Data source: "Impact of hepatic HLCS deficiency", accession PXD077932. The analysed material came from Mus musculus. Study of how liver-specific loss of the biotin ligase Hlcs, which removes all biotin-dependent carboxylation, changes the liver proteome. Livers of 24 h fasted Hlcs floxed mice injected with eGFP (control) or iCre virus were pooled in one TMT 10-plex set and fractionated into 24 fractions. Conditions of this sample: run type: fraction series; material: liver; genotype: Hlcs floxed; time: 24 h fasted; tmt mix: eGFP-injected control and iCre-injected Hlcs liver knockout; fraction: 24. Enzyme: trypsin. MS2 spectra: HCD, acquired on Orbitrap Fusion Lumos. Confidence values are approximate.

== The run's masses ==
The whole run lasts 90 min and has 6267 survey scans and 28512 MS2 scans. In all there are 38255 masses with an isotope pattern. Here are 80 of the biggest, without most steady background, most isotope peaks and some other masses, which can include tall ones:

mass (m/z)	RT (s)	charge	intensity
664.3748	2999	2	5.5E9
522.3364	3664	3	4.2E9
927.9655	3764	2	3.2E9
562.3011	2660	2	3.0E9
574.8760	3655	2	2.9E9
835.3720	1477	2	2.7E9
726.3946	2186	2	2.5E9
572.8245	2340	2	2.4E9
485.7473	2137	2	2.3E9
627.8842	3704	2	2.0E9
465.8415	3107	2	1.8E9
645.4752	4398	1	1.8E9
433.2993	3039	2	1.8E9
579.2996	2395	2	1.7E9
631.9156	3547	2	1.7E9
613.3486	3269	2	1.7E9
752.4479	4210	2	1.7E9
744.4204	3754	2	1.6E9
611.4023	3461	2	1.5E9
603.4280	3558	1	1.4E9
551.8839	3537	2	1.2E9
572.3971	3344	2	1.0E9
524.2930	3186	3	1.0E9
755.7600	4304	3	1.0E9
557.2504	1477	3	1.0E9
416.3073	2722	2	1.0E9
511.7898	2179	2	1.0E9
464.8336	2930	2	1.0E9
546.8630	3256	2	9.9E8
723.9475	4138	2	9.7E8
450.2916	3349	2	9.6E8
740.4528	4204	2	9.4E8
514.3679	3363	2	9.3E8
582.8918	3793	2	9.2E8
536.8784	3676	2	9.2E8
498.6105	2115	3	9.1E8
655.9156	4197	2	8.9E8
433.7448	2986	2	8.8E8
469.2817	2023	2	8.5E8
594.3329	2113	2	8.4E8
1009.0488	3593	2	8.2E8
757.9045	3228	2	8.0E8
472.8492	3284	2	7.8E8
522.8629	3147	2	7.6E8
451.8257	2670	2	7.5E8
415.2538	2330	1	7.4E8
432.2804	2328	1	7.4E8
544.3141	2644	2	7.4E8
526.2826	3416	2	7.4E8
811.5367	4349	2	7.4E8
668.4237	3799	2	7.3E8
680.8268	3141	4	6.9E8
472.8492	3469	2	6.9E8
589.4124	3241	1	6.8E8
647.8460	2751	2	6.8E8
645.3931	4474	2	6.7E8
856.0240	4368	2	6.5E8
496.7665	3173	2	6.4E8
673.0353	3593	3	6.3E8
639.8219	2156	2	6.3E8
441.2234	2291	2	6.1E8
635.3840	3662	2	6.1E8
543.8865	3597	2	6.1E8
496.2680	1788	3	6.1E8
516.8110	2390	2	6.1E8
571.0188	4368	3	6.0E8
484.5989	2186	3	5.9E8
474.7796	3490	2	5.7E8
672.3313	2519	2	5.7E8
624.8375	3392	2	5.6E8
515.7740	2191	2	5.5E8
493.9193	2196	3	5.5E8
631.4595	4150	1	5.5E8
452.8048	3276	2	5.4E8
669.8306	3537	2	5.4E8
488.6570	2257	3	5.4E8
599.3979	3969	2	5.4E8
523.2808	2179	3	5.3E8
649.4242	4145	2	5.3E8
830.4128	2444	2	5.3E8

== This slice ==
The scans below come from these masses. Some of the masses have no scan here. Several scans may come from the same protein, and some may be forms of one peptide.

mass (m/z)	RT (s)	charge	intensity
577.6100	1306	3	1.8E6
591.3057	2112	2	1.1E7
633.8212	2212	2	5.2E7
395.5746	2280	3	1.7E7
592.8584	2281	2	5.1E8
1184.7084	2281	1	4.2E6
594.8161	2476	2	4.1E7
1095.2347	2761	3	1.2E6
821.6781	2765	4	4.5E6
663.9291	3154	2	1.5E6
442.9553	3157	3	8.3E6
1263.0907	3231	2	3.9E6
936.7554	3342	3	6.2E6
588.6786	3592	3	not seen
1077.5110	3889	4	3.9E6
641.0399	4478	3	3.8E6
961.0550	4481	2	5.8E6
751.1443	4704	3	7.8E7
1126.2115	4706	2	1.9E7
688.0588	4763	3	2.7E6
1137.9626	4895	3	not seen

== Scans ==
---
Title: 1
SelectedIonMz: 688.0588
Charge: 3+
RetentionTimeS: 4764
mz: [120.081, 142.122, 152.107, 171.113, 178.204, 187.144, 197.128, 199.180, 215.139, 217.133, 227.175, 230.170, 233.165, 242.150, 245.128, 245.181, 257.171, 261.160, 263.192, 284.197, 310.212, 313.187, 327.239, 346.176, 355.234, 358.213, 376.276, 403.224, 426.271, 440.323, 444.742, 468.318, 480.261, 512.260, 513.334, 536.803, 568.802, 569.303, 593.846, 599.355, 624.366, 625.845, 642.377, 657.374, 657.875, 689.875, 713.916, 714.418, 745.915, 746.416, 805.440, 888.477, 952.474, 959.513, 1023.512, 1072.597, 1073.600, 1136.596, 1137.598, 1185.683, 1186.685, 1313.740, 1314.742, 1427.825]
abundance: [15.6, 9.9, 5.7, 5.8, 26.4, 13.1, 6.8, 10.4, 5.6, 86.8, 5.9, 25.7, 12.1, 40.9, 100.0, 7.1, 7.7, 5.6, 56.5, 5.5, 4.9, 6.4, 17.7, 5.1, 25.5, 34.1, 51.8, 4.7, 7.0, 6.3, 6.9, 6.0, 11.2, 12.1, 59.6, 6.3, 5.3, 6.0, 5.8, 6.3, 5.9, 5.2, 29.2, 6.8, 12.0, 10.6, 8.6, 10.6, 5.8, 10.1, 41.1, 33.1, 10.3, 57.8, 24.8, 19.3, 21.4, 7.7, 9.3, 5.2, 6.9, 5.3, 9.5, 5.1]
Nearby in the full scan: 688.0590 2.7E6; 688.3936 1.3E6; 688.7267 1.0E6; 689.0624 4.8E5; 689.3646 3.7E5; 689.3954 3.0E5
Putative peptide: LTPFILGALIAM(+15.99)YEHK(+229.16) (99%)
Ion assignments:
F immonium 120.081
a2+ 187.144
b2-H2O+ 197.128
b2+ 215.139
cleaved tag 230.170
int(LGA) 242.150
y2++ 257.171
a3+ 284.197
int(TPF) 346.176
int(ILGA) 355.234
int(PFI) 358.213
y1+ 376.276
y4++ 403.224
y6-CH4SO++ 480.261
y6++ 512.260
y2+ 513.334
y7-CH4SO++ 536.803
y7++ 568.802
y7++ isotope 569.303
int(PFILGA) 599.355
y3-H2O+ 624.366
y3+ 642.377
y11-CH4SO++ 713.916
y11-CH4SO++ isotope 714.418
y11++ 745.915
y11++ isotope 746.416
y4+ 805.440
y5-CH4SO+ 888.477
y5+ 952.474
y6-CH4SO+ 959.513
y6+ 1023.512
y7-CH4SO+ 1072.597
y7-CH4SO+ isotope 1073.600
y7+ 1136.596
y7+ isotope 1137.598
y8-CH4SO+ 1185.683
y8-CH4SO+ isotope 1186.685
y10-CH4SO+ 1313.740

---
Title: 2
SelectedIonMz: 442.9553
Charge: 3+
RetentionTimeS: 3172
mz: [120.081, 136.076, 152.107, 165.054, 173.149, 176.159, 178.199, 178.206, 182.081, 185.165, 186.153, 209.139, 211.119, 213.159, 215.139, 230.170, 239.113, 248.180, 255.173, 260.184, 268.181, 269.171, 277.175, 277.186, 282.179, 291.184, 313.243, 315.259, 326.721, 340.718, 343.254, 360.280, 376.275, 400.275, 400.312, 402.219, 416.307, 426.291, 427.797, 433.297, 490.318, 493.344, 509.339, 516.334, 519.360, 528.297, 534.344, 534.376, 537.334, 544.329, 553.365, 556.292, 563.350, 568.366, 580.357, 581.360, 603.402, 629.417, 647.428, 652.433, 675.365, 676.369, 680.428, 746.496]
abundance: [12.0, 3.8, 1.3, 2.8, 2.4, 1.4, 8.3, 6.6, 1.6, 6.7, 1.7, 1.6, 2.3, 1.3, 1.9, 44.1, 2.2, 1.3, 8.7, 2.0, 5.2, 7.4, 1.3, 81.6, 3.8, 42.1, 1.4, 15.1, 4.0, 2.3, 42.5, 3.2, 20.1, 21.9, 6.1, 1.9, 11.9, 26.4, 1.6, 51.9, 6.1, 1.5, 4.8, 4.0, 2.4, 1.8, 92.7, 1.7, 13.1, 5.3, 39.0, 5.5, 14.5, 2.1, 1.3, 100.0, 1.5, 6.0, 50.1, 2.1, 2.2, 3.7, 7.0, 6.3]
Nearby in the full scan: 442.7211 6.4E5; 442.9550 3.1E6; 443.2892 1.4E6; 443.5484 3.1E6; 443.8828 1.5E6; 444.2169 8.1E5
Putative peptide: (+229.16)-LTHVLTGK(+229.16) (99%)
Ion assignments:
int(VL-CO) 185.165
int(TH-CO) 211.119
int(VL) 213.159
int(LT) 215.139
cleaved tag 230.170
int(TH) 239.113
b3-H2O++ 282.179
b3++ 291.184
a1+ 315.259
b4++ 340.718
b1+ 343.254
y1+ 376.275
a2+ 416.307
b2-H2O+ 426.291
y2+ 433.297
y3-H2O+ 516.334
y3+ 534.344
a3+ 553.365
b3-H2O+ 563.350
b3+ 581.360
y4-H2O+ 629.417
y4+ 647.428
a4+ 652.433
b4+ 680.428
y5+ 746.496

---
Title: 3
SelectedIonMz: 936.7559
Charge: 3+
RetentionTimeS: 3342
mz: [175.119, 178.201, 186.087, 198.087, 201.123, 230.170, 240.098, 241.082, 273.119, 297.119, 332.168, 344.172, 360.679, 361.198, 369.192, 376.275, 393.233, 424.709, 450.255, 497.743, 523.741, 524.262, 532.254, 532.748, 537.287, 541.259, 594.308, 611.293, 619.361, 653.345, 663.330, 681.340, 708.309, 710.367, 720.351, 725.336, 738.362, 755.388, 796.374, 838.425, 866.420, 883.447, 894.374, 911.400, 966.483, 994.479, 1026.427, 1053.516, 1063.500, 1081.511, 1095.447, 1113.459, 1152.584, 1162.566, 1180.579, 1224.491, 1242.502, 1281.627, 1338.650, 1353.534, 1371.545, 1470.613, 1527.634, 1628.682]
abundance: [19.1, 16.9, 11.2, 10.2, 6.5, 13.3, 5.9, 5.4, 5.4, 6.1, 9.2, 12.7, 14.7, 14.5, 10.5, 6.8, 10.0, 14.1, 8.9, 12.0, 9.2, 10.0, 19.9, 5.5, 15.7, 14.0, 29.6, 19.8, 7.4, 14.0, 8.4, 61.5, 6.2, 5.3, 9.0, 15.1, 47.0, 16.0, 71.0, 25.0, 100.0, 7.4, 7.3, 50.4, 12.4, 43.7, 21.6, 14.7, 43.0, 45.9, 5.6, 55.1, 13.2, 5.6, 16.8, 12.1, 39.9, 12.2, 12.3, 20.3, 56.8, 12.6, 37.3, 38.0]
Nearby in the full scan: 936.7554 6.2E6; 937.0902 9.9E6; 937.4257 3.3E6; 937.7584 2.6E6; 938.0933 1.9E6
Putative peptide: (+229.16)-YGSGSGQQSVTGVEESDDANSYWR (99%)
Ion assignments:
y1+ 175.119
int(GQ) 186.087
int(VT) 201.123
cleaved tag 230.170
int(SGQ) 273.119
y2-NH3+ 344.172
y2+ 361.198
b1+ 393.233
b2+ 450.255
y3+ 524.262
b3+ 537.287
b4+ 594.308
y4+ 611.293
a5+ 653.345
b5-H2O+ 663.330
b5+ 681.340
y5-NH3+ 708.309
a6+ 710.367
b6-H2O+ 720.351
y5+ 725.336
b6+ 738.362
y6+ 796.374
a7+ 838.425
b7+ 866.420
y7-NH3+ 894.374
y7+ 911.400
a8+ 966.483
b8+ 994.479
y8+ 1026.427
a9+ 1053.516
b9-H2O+ 1063.500
b9+ 1081.511
y9-H2O+ 1095.447
y9+ 1113.459
a10+ 1152.584
b10-H2O+ 1162.566
b10+ 1180.579
y10-H2O+ 1224.491
y10+ 1242.502
b11+ 1281.627
b12+ 1338.650
y11-H2O+ 1353.534
y11+ 1371.545
y12+ 1470.613
y13+ 1527.634
y14+ 1628.682

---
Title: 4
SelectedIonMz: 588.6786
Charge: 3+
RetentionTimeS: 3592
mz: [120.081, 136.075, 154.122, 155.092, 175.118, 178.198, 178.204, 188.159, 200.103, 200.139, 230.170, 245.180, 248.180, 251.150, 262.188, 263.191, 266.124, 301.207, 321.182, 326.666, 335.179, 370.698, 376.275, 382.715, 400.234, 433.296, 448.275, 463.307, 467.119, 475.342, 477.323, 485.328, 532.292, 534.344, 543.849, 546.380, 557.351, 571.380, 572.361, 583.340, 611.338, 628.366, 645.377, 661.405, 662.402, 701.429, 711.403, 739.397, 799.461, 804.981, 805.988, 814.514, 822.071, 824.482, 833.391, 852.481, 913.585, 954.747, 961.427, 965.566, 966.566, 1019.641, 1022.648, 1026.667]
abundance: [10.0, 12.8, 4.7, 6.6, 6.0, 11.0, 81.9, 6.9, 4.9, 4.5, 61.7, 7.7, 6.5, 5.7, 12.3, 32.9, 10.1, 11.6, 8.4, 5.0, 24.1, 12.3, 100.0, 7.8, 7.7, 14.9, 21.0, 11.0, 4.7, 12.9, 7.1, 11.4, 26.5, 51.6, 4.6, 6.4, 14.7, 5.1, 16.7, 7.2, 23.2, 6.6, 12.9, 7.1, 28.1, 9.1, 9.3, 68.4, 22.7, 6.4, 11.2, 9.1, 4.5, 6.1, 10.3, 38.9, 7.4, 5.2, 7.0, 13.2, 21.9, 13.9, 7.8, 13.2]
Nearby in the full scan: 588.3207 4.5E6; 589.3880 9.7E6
Putative peptide: (+229.16)-AFYQLIHQGTK(+229.16) (99%)
Ion assignments:
F immonium 120.081
Y immonium 136.075
cleaved tag 230.170
int(IH) 251.150
int(HQ) 266.124
b1+ 301.207
y1+ 376.275
y5++ 400.234
b2+ 448.275
y2+ 477.323
y3+ 534.344
a3+ 583.340
b3+ 611.338
y4-NH3+ 645.377
y4+ 662.402
a4+ 711.403
b4+ 739.397
y5+ 799.461
a5+ 824.482
b5+ 852.481
b6+ 965.566

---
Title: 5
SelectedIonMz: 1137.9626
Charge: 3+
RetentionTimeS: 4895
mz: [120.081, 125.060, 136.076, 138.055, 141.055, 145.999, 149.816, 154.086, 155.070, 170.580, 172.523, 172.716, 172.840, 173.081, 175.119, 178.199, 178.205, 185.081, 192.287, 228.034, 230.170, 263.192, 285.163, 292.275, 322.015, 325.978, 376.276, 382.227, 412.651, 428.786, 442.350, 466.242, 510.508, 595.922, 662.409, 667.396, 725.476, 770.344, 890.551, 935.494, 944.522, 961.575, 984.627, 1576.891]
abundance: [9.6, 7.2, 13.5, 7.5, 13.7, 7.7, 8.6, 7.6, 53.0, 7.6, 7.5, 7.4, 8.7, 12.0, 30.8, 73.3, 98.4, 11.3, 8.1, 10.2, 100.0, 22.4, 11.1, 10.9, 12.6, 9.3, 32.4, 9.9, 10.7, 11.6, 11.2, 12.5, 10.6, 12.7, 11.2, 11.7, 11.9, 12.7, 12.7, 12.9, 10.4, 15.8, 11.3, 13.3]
Putative peptide: no confident match

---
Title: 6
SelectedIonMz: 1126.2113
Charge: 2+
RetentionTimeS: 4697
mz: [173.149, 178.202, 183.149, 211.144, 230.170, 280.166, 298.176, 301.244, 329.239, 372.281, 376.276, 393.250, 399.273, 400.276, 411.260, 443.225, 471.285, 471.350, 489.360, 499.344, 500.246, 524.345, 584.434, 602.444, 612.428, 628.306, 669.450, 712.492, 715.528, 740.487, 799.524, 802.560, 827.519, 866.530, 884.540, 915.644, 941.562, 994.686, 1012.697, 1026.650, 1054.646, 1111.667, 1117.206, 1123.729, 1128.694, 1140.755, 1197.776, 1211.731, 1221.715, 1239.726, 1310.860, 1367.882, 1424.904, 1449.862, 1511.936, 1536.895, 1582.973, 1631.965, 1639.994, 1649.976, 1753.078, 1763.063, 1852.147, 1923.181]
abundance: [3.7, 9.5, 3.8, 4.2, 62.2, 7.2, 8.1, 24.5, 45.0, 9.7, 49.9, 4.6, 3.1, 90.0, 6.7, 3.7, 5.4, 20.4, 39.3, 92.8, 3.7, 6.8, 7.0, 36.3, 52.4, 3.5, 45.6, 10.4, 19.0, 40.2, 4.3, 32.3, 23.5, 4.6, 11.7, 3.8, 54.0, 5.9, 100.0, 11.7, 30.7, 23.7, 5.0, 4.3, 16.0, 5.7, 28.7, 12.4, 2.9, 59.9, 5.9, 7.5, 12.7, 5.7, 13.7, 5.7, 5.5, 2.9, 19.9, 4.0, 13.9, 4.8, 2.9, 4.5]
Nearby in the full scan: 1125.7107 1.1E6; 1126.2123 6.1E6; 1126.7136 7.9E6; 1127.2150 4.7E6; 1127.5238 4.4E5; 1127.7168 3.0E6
Putative peptide: (+229.16)-VAVLGASGGIGQPLSLLLK(+229.16) (99%)
Ion assignments:
int(PL-CO) 183.149
int(PL) 211.144
cleaved tag 230.170
int(PLS-H2O) 280.166
int(PLS) 298.176
a1+ 301.244
b1+ 329.239
a2+ 372.281
y1+ 376.276
b2+ 400.276
int(PLSL) 411.260
a3+ 471.350
y2+ 489.360
b3+ 499.344
int(PLSLL) 524.345
y3-H2O+ 584.434
y3+ 602.444
b4+ 612.428
b5+ 669.450
a6+ 712.492
y4+ 715.528
b6+ 740.487
a7+ 799.524
y5+ 802.560
b7+ 827.519
b8-H2O+ 866.530
b8+ 884.540
y6+ 915.644
b9+ 941.562
y7-H2O+ 994.686
y7+ 1012.697
a10+ 1026.650
b10+ 1054.646
b11+ 1111.667
parent-H2O++ 1117.206
y8-NH3+ 1123.729
y8+ 1140.755
y9+ 1197.776
a12+ 1211.731
b12-H2O+ 1221.715
b12+ 1239.726
y10+ 1310.860
y11+ 1367.882
y12+ 1424.904
b14+ 1449.862
y13+ 1511.936
b15+ 1536.895
y14+ 1582.973
b16-H2O+ 1631.965
y15+ 1639.994
b16+ 1649.976
y16+ 1753.078
b17+ 1763.063
y17+ 1852.147
y18+ 1923.181

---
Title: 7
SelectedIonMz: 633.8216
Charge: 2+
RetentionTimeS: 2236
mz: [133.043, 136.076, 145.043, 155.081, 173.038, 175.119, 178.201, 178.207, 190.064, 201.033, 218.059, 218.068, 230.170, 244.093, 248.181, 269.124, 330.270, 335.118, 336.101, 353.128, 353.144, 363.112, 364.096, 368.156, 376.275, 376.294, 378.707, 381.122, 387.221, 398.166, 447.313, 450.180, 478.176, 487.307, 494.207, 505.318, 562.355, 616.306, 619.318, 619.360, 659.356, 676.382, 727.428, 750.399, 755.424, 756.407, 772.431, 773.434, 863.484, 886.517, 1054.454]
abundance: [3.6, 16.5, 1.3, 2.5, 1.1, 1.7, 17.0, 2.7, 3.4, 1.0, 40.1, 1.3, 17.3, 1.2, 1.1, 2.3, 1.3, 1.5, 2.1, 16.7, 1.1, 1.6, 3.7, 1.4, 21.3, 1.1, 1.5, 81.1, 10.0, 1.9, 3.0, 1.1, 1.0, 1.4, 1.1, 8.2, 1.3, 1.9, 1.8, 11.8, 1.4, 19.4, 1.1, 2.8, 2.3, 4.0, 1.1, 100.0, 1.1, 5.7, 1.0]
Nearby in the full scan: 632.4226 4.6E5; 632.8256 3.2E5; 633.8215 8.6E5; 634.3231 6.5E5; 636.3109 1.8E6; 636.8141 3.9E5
Putative peptide: C(+57.02)GYLPGNEK(+229.16) (99%)
Ion assignments:
a1+ 133.043
Y immonium 136.076
int(PG) 155.081
a2+ 190.064
b2+ 218.059
cleaved tag 230.170
int(NE) 244.093
int(PGN) 269.124
a3+ 353.128
b3-H2O+ 363.112
y1+ 376.275
y5-NH3++ 378.707
b3+ 381.122
y5++ 387.221
int(PGNE) 398.166
y2-H2O+ 487.307
b4+ 494.207
y2+ 505.318
y3+ 619.360
y4-NH3+ 659.356
y4+ 676.382
y5-H2O+ 755.424
y5-NH3+ 756.407
y5+ 773.434
y6+ 886.517

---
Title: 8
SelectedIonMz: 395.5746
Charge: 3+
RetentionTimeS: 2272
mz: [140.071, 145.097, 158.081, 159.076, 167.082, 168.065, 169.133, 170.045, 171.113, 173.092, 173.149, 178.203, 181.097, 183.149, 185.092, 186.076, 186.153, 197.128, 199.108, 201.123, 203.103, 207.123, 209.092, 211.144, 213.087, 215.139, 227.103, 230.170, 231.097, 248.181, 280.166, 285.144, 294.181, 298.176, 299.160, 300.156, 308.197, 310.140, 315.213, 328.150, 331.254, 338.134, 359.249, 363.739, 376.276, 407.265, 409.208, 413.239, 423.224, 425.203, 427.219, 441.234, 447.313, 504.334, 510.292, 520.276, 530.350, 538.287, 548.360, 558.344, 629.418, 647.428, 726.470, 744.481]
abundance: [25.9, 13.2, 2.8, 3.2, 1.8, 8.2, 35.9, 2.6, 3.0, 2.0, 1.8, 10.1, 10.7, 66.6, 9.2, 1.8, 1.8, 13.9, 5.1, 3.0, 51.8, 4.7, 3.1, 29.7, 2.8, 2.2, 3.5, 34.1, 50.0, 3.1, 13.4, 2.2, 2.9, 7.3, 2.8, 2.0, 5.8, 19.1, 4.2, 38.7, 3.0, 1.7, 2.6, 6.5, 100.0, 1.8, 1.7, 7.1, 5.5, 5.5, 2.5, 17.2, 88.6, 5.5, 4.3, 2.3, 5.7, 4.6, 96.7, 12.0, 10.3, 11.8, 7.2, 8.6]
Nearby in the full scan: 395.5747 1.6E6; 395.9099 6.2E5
Putative peptide: TEPIPVTAK(+229.16) (99%)
Ion assignments:
int(TA-CO) 145.097
int(PV-CO) 169.133
int(TA) 173.092
int(PI-CO) 183.149
int(PV) 197.128
int(EP-CO) 199.108
int(VT) 201.123
a2+ 203.103
int(EP-H2O) 209.092
int(PI) 211.144
b2-H2O+ 213.087
int(EP) 227.103
cleaved tag 230.170
b2+ 231.097
int(PVT-H2O) 280.166
int(PVT) 298.176
a3+ 300.156
int(PIP) 308.197
b3-H2O+ 310.140
y4-H2O++ 315.213
b3+ 328.150
y1-NH3+ 359.249
y5-H2O++ 363.739
y1+ 376.276
int(PIPV) 407.265
a4+ 413.239
b4-H2O+ 423.224
b4+ 441.234
y2+ 447.313
a5+ 510.292
b5-H2O+ 520.276
y3-H2O+ 530.350
b5+ 538.287
y3+ 548.360
y4-H2O+ 629.418
y4+ 647.428
y5-H2O+ 726.470
y5+ 744.481

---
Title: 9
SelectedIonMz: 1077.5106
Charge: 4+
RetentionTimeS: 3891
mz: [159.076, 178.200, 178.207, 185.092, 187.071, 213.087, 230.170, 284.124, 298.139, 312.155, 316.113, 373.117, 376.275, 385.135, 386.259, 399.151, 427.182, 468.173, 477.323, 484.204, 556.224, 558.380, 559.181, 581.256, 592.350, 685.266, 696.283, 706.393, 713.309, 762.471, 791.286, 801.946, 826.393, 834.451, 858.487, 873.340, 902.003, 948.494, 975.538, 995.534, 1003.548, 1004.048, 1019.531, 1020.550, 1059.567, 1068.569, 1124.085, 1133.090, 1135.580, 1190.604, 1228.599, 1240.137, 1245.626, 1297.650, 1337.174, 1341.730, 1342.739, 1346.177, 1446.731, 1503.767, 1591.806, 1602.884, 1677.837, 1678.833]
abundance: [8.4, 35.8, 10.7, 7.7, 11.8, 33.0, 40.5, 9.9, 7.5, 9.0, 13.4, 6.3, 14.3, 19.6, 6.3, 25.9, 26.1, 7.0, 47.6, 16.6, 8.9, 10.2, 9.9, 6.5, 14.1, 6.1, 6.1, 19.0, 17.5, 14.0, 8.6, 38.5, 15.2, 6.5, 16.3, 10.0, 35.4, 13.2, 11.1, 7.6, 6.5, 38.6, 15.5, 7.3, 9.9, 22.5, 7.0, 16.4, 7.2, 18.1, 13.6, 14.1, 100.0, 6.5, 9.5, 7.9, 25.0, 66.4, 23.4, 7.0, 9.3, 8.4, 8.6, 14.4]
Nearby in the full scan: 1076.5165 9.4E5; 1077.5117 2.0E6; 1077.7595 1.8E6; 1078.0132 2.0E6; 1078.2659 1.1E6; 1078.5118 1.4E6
Putative peptide: DAESVEC(+57.02)PDADSLNIPDVDEEGFSIK(+229.16)PEANQNDTK(+229.16) (99%)
Ion assignments:
a2+ 159.076
int(PD-CO) 185.092
b2+ 187.071
int(PD) 213.087
cleaved tag 230.170
int(PDA) 284.124
int(PEA) 298.139
int(PDV) 312.155
b3+ 316.113
int(C(+57.02)PD) 373.117
y1+ 376.275
b4-H2O+ 385.135
int(PDAD) 399.151
int(PDVD) 427.182
y2+ 477.323
b5-H2O+ 484.204
int(PDVDE) 556.224
int(SIK(+229.16)) 558.380
y3+ 592.350
int(PDVDEE) 685.266
y4+ 706.393
b7+ 791.286
y10++ 801.946
y5+ 834.451
y11++ 858.487
y12++ 902.003
y6+ 948.494
y13++ 975.538
y14-NH3++ 995.534
y14++ 1004.048
y7+ 1019.531
y15-H2O++ 1059.567
y15++ 1068.569
y16-H2O++ 1124.085
y16++ 1133.090
y17++ 1190.604
y9-NH3+ 1228.599
y18++ 1240.137
y9+ 1245.626
y19++ 1297.650
y20-H2O++ 1337.174
y20++ 1346.177
y10+ 1602.884

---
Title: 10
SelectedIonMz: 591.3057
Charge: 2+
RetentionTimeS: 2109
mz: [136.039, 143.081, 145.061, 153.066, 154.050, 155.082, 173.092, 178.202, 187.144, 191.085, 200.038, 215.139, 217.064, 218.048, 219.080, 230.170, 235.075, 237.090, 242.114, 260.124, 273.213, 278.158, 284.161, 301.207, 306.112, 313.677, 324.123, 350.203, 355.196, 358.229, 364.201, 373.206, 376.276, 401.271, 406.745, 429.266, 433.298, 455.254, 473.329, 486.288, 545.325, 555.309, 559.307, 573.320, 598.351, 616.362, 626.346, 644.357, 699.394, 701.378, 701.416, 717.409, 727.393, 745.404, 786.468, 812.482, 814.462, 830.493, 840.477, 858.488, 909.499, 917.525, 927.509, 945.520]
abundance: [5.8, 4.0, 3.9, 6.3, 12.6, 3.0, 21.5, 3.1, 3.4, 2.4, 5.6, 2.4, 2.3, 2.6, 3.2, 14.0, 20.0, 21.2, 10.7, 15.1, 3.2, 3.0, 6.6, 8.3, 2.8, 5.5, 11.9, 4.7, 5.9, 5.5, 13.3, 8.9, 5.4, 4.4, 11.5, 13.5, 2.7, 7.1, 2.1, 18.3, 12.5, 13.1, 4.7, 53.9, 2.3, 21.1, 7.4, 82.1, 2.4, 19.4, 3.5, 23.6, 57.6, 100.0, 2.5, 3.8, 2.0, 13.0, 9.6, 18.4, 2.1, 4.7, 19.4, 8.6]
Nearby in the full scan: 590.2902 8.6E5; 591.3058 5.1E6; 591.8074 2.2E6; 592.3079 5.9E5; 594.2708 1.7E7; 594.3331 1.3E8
Putative peptide: (+229.16)-AGAGSATLSM(+15.99)A (99%)
Ion assignments:
int(GS) 145.061
y2-CH4SO+ 173.092
int(TL-CO) 187.144
int(TL) 215.139
int(SM(+15.99)-H2O) 217.064
y2-H2O+ 219.080
cleaved tag 230.170
int(SM(+15.99)) 235.075
y2+ 237.090
y3-CH4SO+ 260.124
a1+ 273.213
b1+ 301.207
y3-H2O+ 306.112
y3+ 324.123
b2+ 358.229
y4-CH4SO+ 373.206
a3+ 401.271
b3+ 429.266
b4+ 486.288
a5+ 545.325
b5-H2O+ 555.309
parent-CH4SO++ 559.307
b5+ 573.320
a6+ 616.362
b6-H2O+ 626.346
b6+ 644.357
a7+ 717.409
b7-H2O+ 727.393
b7+ 745.404
a8+ 830.493
b8-H2O+ 840.477
b8+ 858.488
a9+ 917.525
b9-H2O+ 927.509
b9+ 945.520

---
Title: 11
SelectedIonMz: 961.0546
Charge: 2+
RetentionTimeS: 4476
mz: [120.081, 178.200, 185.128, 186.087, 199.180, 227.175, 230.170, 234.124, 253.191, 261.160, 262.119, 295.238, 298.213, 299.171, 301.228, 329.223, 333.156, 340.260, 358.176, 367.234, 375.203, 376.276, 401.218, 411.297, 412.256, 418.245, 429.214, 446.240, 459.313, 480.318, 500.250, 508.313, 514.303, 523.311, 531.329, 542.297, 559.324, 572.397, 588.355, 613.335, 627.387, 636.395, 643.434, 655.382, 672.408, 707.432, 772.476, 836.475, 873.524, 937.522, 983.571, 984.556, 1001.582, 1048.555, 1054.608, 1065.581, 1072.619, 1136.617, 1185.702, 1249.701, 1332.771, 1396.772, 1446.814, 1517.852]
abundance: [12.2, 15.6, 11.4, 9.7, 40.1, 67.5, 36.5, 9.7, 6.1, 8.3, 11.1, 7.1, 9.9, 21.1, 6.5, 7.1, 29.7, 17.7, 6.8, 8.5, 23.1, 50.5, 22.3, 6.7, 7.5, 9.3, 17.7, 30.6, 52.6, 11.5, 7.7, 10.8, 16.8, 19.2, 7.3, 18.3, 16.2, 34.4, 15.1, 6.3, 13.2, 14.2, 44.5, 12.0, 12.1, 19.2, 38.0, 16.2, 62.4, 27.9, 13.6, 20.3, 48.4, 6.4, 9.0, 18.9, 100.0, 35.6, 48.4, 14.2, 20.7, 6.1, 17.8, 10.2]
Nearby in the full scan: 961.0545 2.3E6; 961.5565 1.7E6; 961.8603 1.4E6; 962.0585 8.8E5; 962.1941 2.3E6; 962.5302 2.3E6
Putative peptide: ILLANFLAQTEALM(+15.99)K(+229.16) (99%)
Ion assignments:
F immonium 120.081
a2+ 199.180
b2+ 227.175
cleaved tag 230.170
int(LLA) 298.213
int(LAN) 299.171
int(ANF) 333.156
b3+ 340.260
int(NFL) 375.203
y1+ 376.276
b4+ 411.297
int(LLAN) 412.256
int(LANF) 446.240
y2-CH4SO+ 459.313
b5-NH3+ 508.313
y2+ 523.311
y3-CH4SO+ 572.397
y3+ 636.395
y4-CH4SO+ 643.434
b6-NH3+ 655.382
b6+ 672.408
y4+ 707.432
y5-CH4SO+ 772.476
y5+ 836.475
y6-CH4SO+ 873.524
y6+ 937.522
y7-CH4SO+ 1001.582
y7-NH3+ 1048.555
y7+ 1065.581
y8-CH4SO+ 1072.619
y8+ 1136.617
y9-CH4SO+ 1185.702
y9+ 1249.701
y10-CH4SO+ 1332.771
y10+ 1396.772
y11-CH4SO+ 1446.814
y12-CH4SO+ 1517.852

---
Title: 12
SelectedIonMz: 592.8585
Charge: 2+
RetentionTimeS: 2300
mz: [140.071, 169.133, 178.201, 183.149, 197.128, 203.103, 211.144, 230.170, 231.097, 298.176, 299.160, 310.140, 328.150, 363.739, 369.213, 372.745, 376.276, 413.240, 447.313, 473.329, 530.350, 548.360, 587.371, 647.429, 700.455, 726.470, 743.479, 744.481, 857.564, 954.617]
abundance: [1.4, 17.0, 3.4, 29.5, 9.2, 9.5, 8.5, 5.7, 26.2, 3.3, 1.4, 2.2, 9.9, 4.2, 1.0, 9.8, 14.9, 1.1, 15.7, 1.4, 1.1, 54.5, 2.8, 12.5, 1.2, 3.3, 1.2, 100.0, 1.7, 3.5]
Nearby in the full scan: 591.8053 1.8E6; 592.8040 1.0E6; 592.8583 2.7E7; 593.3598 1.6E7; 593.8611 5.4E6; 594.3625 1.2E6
The same neutral mass as scan 8, at another charge and at about the same time. The peaks in common include that scan's b2+, b3+, y1+, y2+, y3+, y4+ and y5+.
Putative peptide: TEPIPVTAK(+229.16) (99%)
Ion assignments:
int(PV-CO) 169.133
int(PI-CO) 183.149
int(PV) 197.128
a2+ 203.103
int(PI) 211.144
cleaved tag 230.170
b2+ 231.097
int(PVT) 298.176
b3-H2O+ 310.140
b3+ 328.150
y5-H2O++ 363.739
int(PVTA) 369.213
y5++ 372.745
y1+ 376.276
y2+ 447.313
y3-H2O+ 530.350
y3+ 548.360
y4+ 647.429
y5-H2O+ 726.470
y5+ 744.481
y6+ 857.564
y7+ 954.617

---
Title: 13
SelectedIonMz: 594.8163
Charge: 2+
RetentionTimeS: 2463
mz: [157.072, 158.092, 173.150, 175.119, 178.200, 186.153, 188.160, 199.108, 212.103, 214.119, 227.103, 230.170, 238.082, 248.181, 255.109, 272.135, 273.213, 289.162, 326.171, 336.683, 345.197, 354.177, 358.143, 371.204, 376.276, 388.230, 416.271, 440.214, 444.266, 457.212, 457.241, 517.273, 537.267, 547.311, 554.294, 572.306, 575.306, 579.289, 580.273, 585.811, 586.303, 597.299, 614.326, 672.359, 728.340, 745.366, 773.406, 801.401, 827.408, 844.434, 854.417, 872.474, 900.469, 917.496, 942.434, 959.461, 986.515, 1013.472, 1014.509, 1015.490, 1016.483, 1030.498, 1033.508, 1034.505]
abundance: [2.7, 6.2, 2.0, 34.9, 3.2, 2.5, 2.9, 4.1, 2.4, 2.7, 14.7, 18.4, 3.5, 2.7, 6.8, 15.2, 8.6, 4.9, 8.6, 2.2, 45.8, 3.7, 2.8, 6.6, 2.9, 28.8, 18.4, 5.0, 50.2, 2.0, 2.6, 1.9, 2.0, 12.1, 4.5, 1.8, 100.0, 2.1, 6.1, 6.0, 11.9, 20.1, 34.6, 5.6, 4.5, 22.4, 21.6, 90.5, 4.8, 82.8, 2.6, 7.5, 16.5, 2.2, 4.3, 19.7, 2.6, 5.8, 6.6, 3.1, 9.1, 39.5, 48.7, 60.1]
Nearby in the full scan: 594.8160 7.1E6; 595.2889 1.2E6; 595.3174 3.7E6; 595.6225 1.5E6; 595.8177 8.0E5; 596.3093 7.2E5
Putative peptide: (+229.16)-DVMPEVNR (99%)
Ion assignments:
y1-NH3+ 158.092
y1+ 175.119
int(PE-CO) 199.108
int(VN) 214.119
int(PE) 227.103
cleaved tag 230.170
y2-NH3+ 272.135
y2+ 289.162
int(PEV) 326.171
b1+ 345.197
int(MPE) 358.143
y3-NH3+ 371.204
y3+ 388.230
a2+ 416.271
int(PEVN) 440.214
b2+ 444.266
int(VMPE) 457.212
y4+ 517.273
a3+ 547.311
b3+ 575.306
parent-H2O++ 585.811
parent-NH3++ 586.303
y5-NH3+ 597.299
y5+ 614.326
b4+ 672.359
y6-NH3+ 728.340
y6+ 745.366
a5+ 773.406
b5+ 801.401
y7-NH3+ 827.408
y7+ 844.434
a6+ 872.474
b6+ 900.469
a7+ 986.515
b7+ 1014.509

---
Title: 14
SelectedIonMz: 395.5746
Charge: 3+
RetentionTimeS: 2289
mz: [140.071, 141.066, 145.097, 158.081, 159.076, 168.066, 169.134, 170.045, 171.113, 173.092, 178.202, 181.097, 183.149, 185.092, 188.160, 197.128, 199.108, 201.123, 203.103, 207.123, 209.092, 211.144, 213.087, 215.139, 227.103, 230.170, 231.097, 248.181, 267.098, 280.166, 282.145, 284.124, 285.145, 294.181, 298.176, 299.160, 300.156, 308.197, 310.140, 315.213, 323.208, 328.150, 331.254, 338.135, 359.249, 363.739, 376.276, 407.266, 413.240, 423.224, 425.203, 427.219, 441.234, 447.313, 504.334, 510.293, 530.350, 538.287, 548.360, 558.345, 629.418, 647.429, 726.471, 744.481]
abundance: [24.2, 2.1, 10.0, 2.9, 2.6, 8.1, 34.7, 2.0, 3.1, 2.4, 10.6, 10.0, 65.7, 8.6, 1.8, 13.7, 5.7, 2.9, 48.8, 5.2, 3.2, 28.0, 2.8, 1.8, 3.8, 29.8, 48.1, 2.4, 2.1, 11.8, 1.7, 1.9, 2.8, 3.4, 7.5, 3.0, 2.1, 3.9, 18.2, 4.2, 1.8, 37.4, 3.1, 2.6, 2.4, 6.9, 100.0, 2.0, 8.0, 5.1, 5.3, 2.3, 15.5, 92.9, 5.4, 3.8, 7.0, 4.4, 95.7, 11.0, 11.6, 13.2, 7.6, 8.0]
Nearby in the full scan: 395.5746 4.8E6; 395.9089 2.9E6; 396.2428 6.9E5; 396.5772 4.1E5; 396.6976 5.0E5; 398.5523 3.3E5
The same precursor as scan 8 and at about the same time. Shared peaks include that scan's b3+, b4+, b5+, y1+, y2+, y3+, y4+ and y5+.
Putative peptide: TEPIPVTAK(+229.16) (99%)
Ion assignments:
int(TA-CO) 145.097
int(PV-CO) 169.134
int(TA) 173.092
int(PI-CO) 183.149
int(PV) 197.128
int(EP-CO) 199.108
int(VT) 201.123
a2+ 203.103
int(EP-H2O) 209.092
int(PI) 211.144
b2-H2O+ 213.087
int(EP) 227.103
cleaved tag 230.170
b2+ 231.097
int(PVT-H2O) 280.166
int(PVT) 298.176
a3+ 300.156
int(PIP) 308.197
b3-H2O+ 310.140
y4-H2O++ 315.213
b3+ 328.150
y1-NH3+ 359.249
y5-H2O++ 363.739
y1+ 376.276
int(PIPV) 407.266
a4+ 413.240
b4-H2O+ 423.224
b4+ 441.234
y2+ 447.313
a5+ 510.293
y3-H2O+ 530.350
b5+ 538.287
y3+ 548.360
y4-H2O+ 629.418
y4+ 647.429
y5-H2O+ 726.471
y5+ 744.481

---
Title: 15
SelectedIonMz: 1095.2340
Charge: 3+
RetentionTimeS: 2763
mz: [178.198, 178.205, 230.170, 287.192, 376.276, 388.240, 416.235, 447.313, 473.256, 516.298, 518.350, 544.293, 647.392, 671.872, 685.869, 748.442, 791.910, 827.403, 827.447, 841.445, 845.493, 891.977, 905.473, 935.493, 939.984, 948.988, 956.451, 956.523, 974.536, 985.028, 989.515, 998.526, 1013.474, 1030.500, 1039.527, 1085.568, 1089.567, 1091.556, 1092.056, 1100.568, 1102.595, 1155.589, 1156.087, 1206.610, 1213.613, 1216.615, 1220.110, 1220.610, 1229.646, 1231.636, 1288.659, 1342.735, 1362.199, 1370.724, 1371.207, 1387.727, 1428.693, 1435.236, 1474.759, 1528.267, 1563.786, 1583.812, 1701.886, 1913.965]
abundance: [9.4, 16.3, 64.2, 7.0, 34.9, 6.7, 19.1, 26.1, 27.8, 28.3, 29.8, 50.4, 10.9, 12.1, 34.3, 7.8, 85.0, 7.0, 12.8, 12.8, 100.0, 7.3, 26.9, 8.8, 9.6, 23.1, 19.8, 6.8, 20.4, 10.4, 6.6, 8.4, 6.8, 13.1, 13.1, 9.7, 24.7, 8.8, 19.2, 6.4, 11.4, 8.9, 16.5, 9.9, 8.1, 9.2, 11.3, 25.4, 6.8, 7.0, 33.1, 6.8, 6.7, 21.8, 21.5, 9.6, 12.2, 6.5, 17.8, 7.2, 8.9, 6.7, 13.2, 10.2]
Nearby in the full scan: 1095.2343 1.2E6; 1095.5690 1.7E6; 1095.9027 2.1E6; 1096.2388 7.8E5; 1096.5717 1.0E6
Putative peptide: (+229.16)-GEGAPGEEGK(+229.16)PDVQSVGEQEPTEAAK(+229.16) (99%)
Ion assignments:
cleaved tag 230.170
b1+ 287.192
y1+ 376.276
a2+ 388.240
b2+ 416.235
y2+ 447.313
b3+ 473.256
a4+ 516.298
y3+ 518.350
b4+ 544.293
y4+ 647.392
b10++ 685.869
y5+ 748.442
b12++ 791.910
b7+ 827.403
int(PGEEGK(+229.16)) 827.447
b13++ 841.445
y6+ 845.493
b14++ 905.473
b15-H2O++ 939.984
b15++ 948.988
b8+ 956.451
y7-H2O+ 956.523
y7+ 974.536
b16-H2O++ 989.515
b16++ 998.526
b9+ 1013.474
y8-NH3+ 1085.568
parent-NH3+++ 1089.567
b18++ 1091.556
b18++ isotope 1092.056
y8+ 1102.595
b19++ 1155.589
b19++ isotope 1156.087
b20++ 1220.110
b20++ isotope 1220.610
y9+ 1231.636
y10+ 1288.659
a10+ 1342.735
y22-NH3++ 1362.199
b10+ 1370.724
y11+ 1387.727
y12+ 1474.759
y14+ 1701.886
y16+ 1913.965

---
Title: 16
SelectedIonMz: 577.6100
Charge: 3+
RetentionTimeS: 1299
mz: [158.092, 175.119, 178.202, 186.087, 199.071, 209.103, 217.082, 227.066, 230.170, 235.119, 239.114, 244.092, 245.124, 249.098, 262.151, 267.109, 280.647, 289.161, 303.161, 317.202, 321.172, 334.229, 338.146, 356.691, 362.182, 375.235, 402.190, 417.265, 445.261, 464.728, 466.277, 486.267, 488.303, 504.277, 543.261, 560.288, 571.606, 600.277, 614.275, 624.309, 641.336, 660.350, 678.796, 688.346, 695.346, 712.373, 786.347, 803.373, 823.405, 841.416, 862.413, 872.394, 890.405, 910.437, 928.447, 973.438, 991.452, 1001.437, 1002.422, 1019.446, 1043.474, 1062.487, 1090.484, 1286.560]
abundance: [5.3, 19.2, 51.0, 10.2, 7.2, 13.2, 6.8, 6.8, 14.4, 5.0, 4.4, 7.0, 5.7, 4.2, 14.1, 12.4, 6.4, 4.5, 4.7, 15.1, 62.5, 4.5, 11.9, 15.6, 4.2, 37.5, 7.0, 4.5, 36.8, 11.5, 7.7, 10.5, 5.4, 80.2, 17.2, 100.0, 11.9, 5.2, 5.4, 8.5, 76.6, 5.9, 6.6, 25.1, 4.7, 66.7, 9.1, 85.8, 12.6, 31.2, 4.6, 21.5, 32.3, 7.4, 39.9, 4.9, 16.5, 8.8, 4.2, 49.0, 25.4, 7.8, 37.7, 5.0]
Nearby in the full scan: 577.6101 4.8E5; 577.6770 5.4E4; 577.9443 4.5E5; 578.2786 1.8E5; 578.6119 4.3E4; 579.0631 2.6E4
Putative peptide: (+229.16)-SQDQDSEAHELSR (99%)
Ion assignments:
y1-NH3+ 158.092
y1+ 175.119
int(SE-H2O) 199.071
int(AH) 209.103
int(SE) 217.082
cleaved tag 230.170
int(HE-CO) 239.114
int(QD) 244.092
y2-NH3+ 245.124
int(HE-H2O) 249.098
y2+ 262.151
int(HE) 267.109
b1+ 317.202
y5++ 321.172
int(EAH) 338.146
y6++ 356.691
y3+ 375.235
a2+ 417.265
b2+ 445.261
y8++ 464.728
y4-H2O+ 486.267
y4+ 504.277
b3-NH3+ 543.261
b3+ 560.288
parent-H2O+++ 571.606
b9++ 614.275
y5-NH3+ 624.309
y5+ 641.336
a4+ 660.350
b10++ 678.796
b4+ 688.346
y6-NH3+ 695.346
y6+ 712.373
b5-NH3+ 786.347
b5+ 803.373
y7-H2O+ 823.405
y7+ 841.416
a6+ 862.413
b6-H2O+ 872.394
b6+ 890.405
y8-H2O+ 910.437
y8+ 928.447
a7+ 991.452
b7-H2O+ 1001.437
b7-NH3+ 1002.422
b7+ 1019.446
y9+ 1043.474
a8+ 1062.487
b8+ 1090.484
y11+ 1286.560

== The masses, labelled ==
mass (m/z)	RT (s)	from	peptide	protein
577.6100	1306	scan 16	(+229.16)-SQDQDSEAHELSR	Zc3h18
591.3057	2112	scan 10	(+229.16)-AGAGSATLSM(+15.99)A	Mdh2
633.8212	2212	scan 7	C(+57.02)GYLPGNEK(+229.16)	Psme2
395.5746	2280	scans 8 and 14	TEPIPVTAK(+229.16)	Msra
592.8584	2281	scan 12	TEPIPVTAK(+229.16)	Msra
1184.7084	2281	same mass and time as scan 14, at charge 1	TEPIPVTAK(+229.16)	Msra
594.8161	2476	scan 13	(+229.16)-DVMPEVNR	Gpi
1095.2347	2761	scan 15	(+229.16)-GEGAPGEEGK(+229.16)PDVQSVGEQEPTEAAK(+229.16)	Zc3h18
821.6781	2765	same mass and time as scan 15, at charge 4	(+229.16)-GEGAPGEEGK(+229.16)PDVQSVGEQEPTEAAK(+229.16)	Zc3h18
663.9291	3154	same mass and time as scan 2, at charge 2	(+229.16)-LTHVLTGK(+229.16)	Sdf2l1
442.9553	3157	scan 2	(+229.16)-LTHVLTGK(+229.16)	Sdf2l1
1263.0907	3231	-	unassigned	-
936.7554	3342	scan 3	(+229.16)-YGSGSGQQSVTGVEESDDANSYWR	Sdf2l1
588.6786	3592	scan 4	(+229.16)-AFYQLIHQGTK(+229.16)	Gpi
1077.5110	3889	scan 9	DAESVEC(+57.02)PDADSLNIPDVDEEGFSIK(+229.16)PEANQNDTK(+229.16)	Fcho2
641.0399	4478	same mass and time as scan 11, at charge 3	ILLANFLAQTEALM(+15.99)K(+229.16)	Gpi
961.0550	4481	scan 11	ILLANFLAQTEALM(+15.99)K(+229.16)	Gpi
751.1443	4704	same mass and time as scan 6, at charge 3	(+229.16)-VAVLGASGGIGQPLSLLLK(+229.16)	Mdh2
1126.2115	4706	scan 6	(+229.16)-VAVLGASGGIGQPLSLLLK(+229.16)	Mdh2
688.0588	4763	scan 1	LTPFILGALIAM(+15.99)YEHK(+229.16)	Gpi
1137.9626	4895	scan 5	unassigned	-

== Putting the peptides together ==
- Scans 1, 4, 11 and 13: 4 peptides of Glucose-6-phosphate isomerase (Gpi, P06745). These scans cover residues 117-124, 390-400, 424-438 and 482-497 of its 558 residues.
- Scans 2 and 3: 2 peptides of Stromal cell-derived factor 2-like protein 1 (Sdf2l1, Q9ESP1). These scans cover residues 60-83 and 106-113 of its 221 residues.
- Scans 6 and 10: 2 peptides of Malate dehydrogenase, mitochondrial (Mdh2, P08249). These scans cover residues 27-45 and 242-252 of its 338 residues.
- Scans 15 and 16: 2 peptides of Zinc finger CCCH domain-containing protein 18 (Zc3h18, Q0P678). These scans cover residues 75-87 and 155-180 of its 948 residues.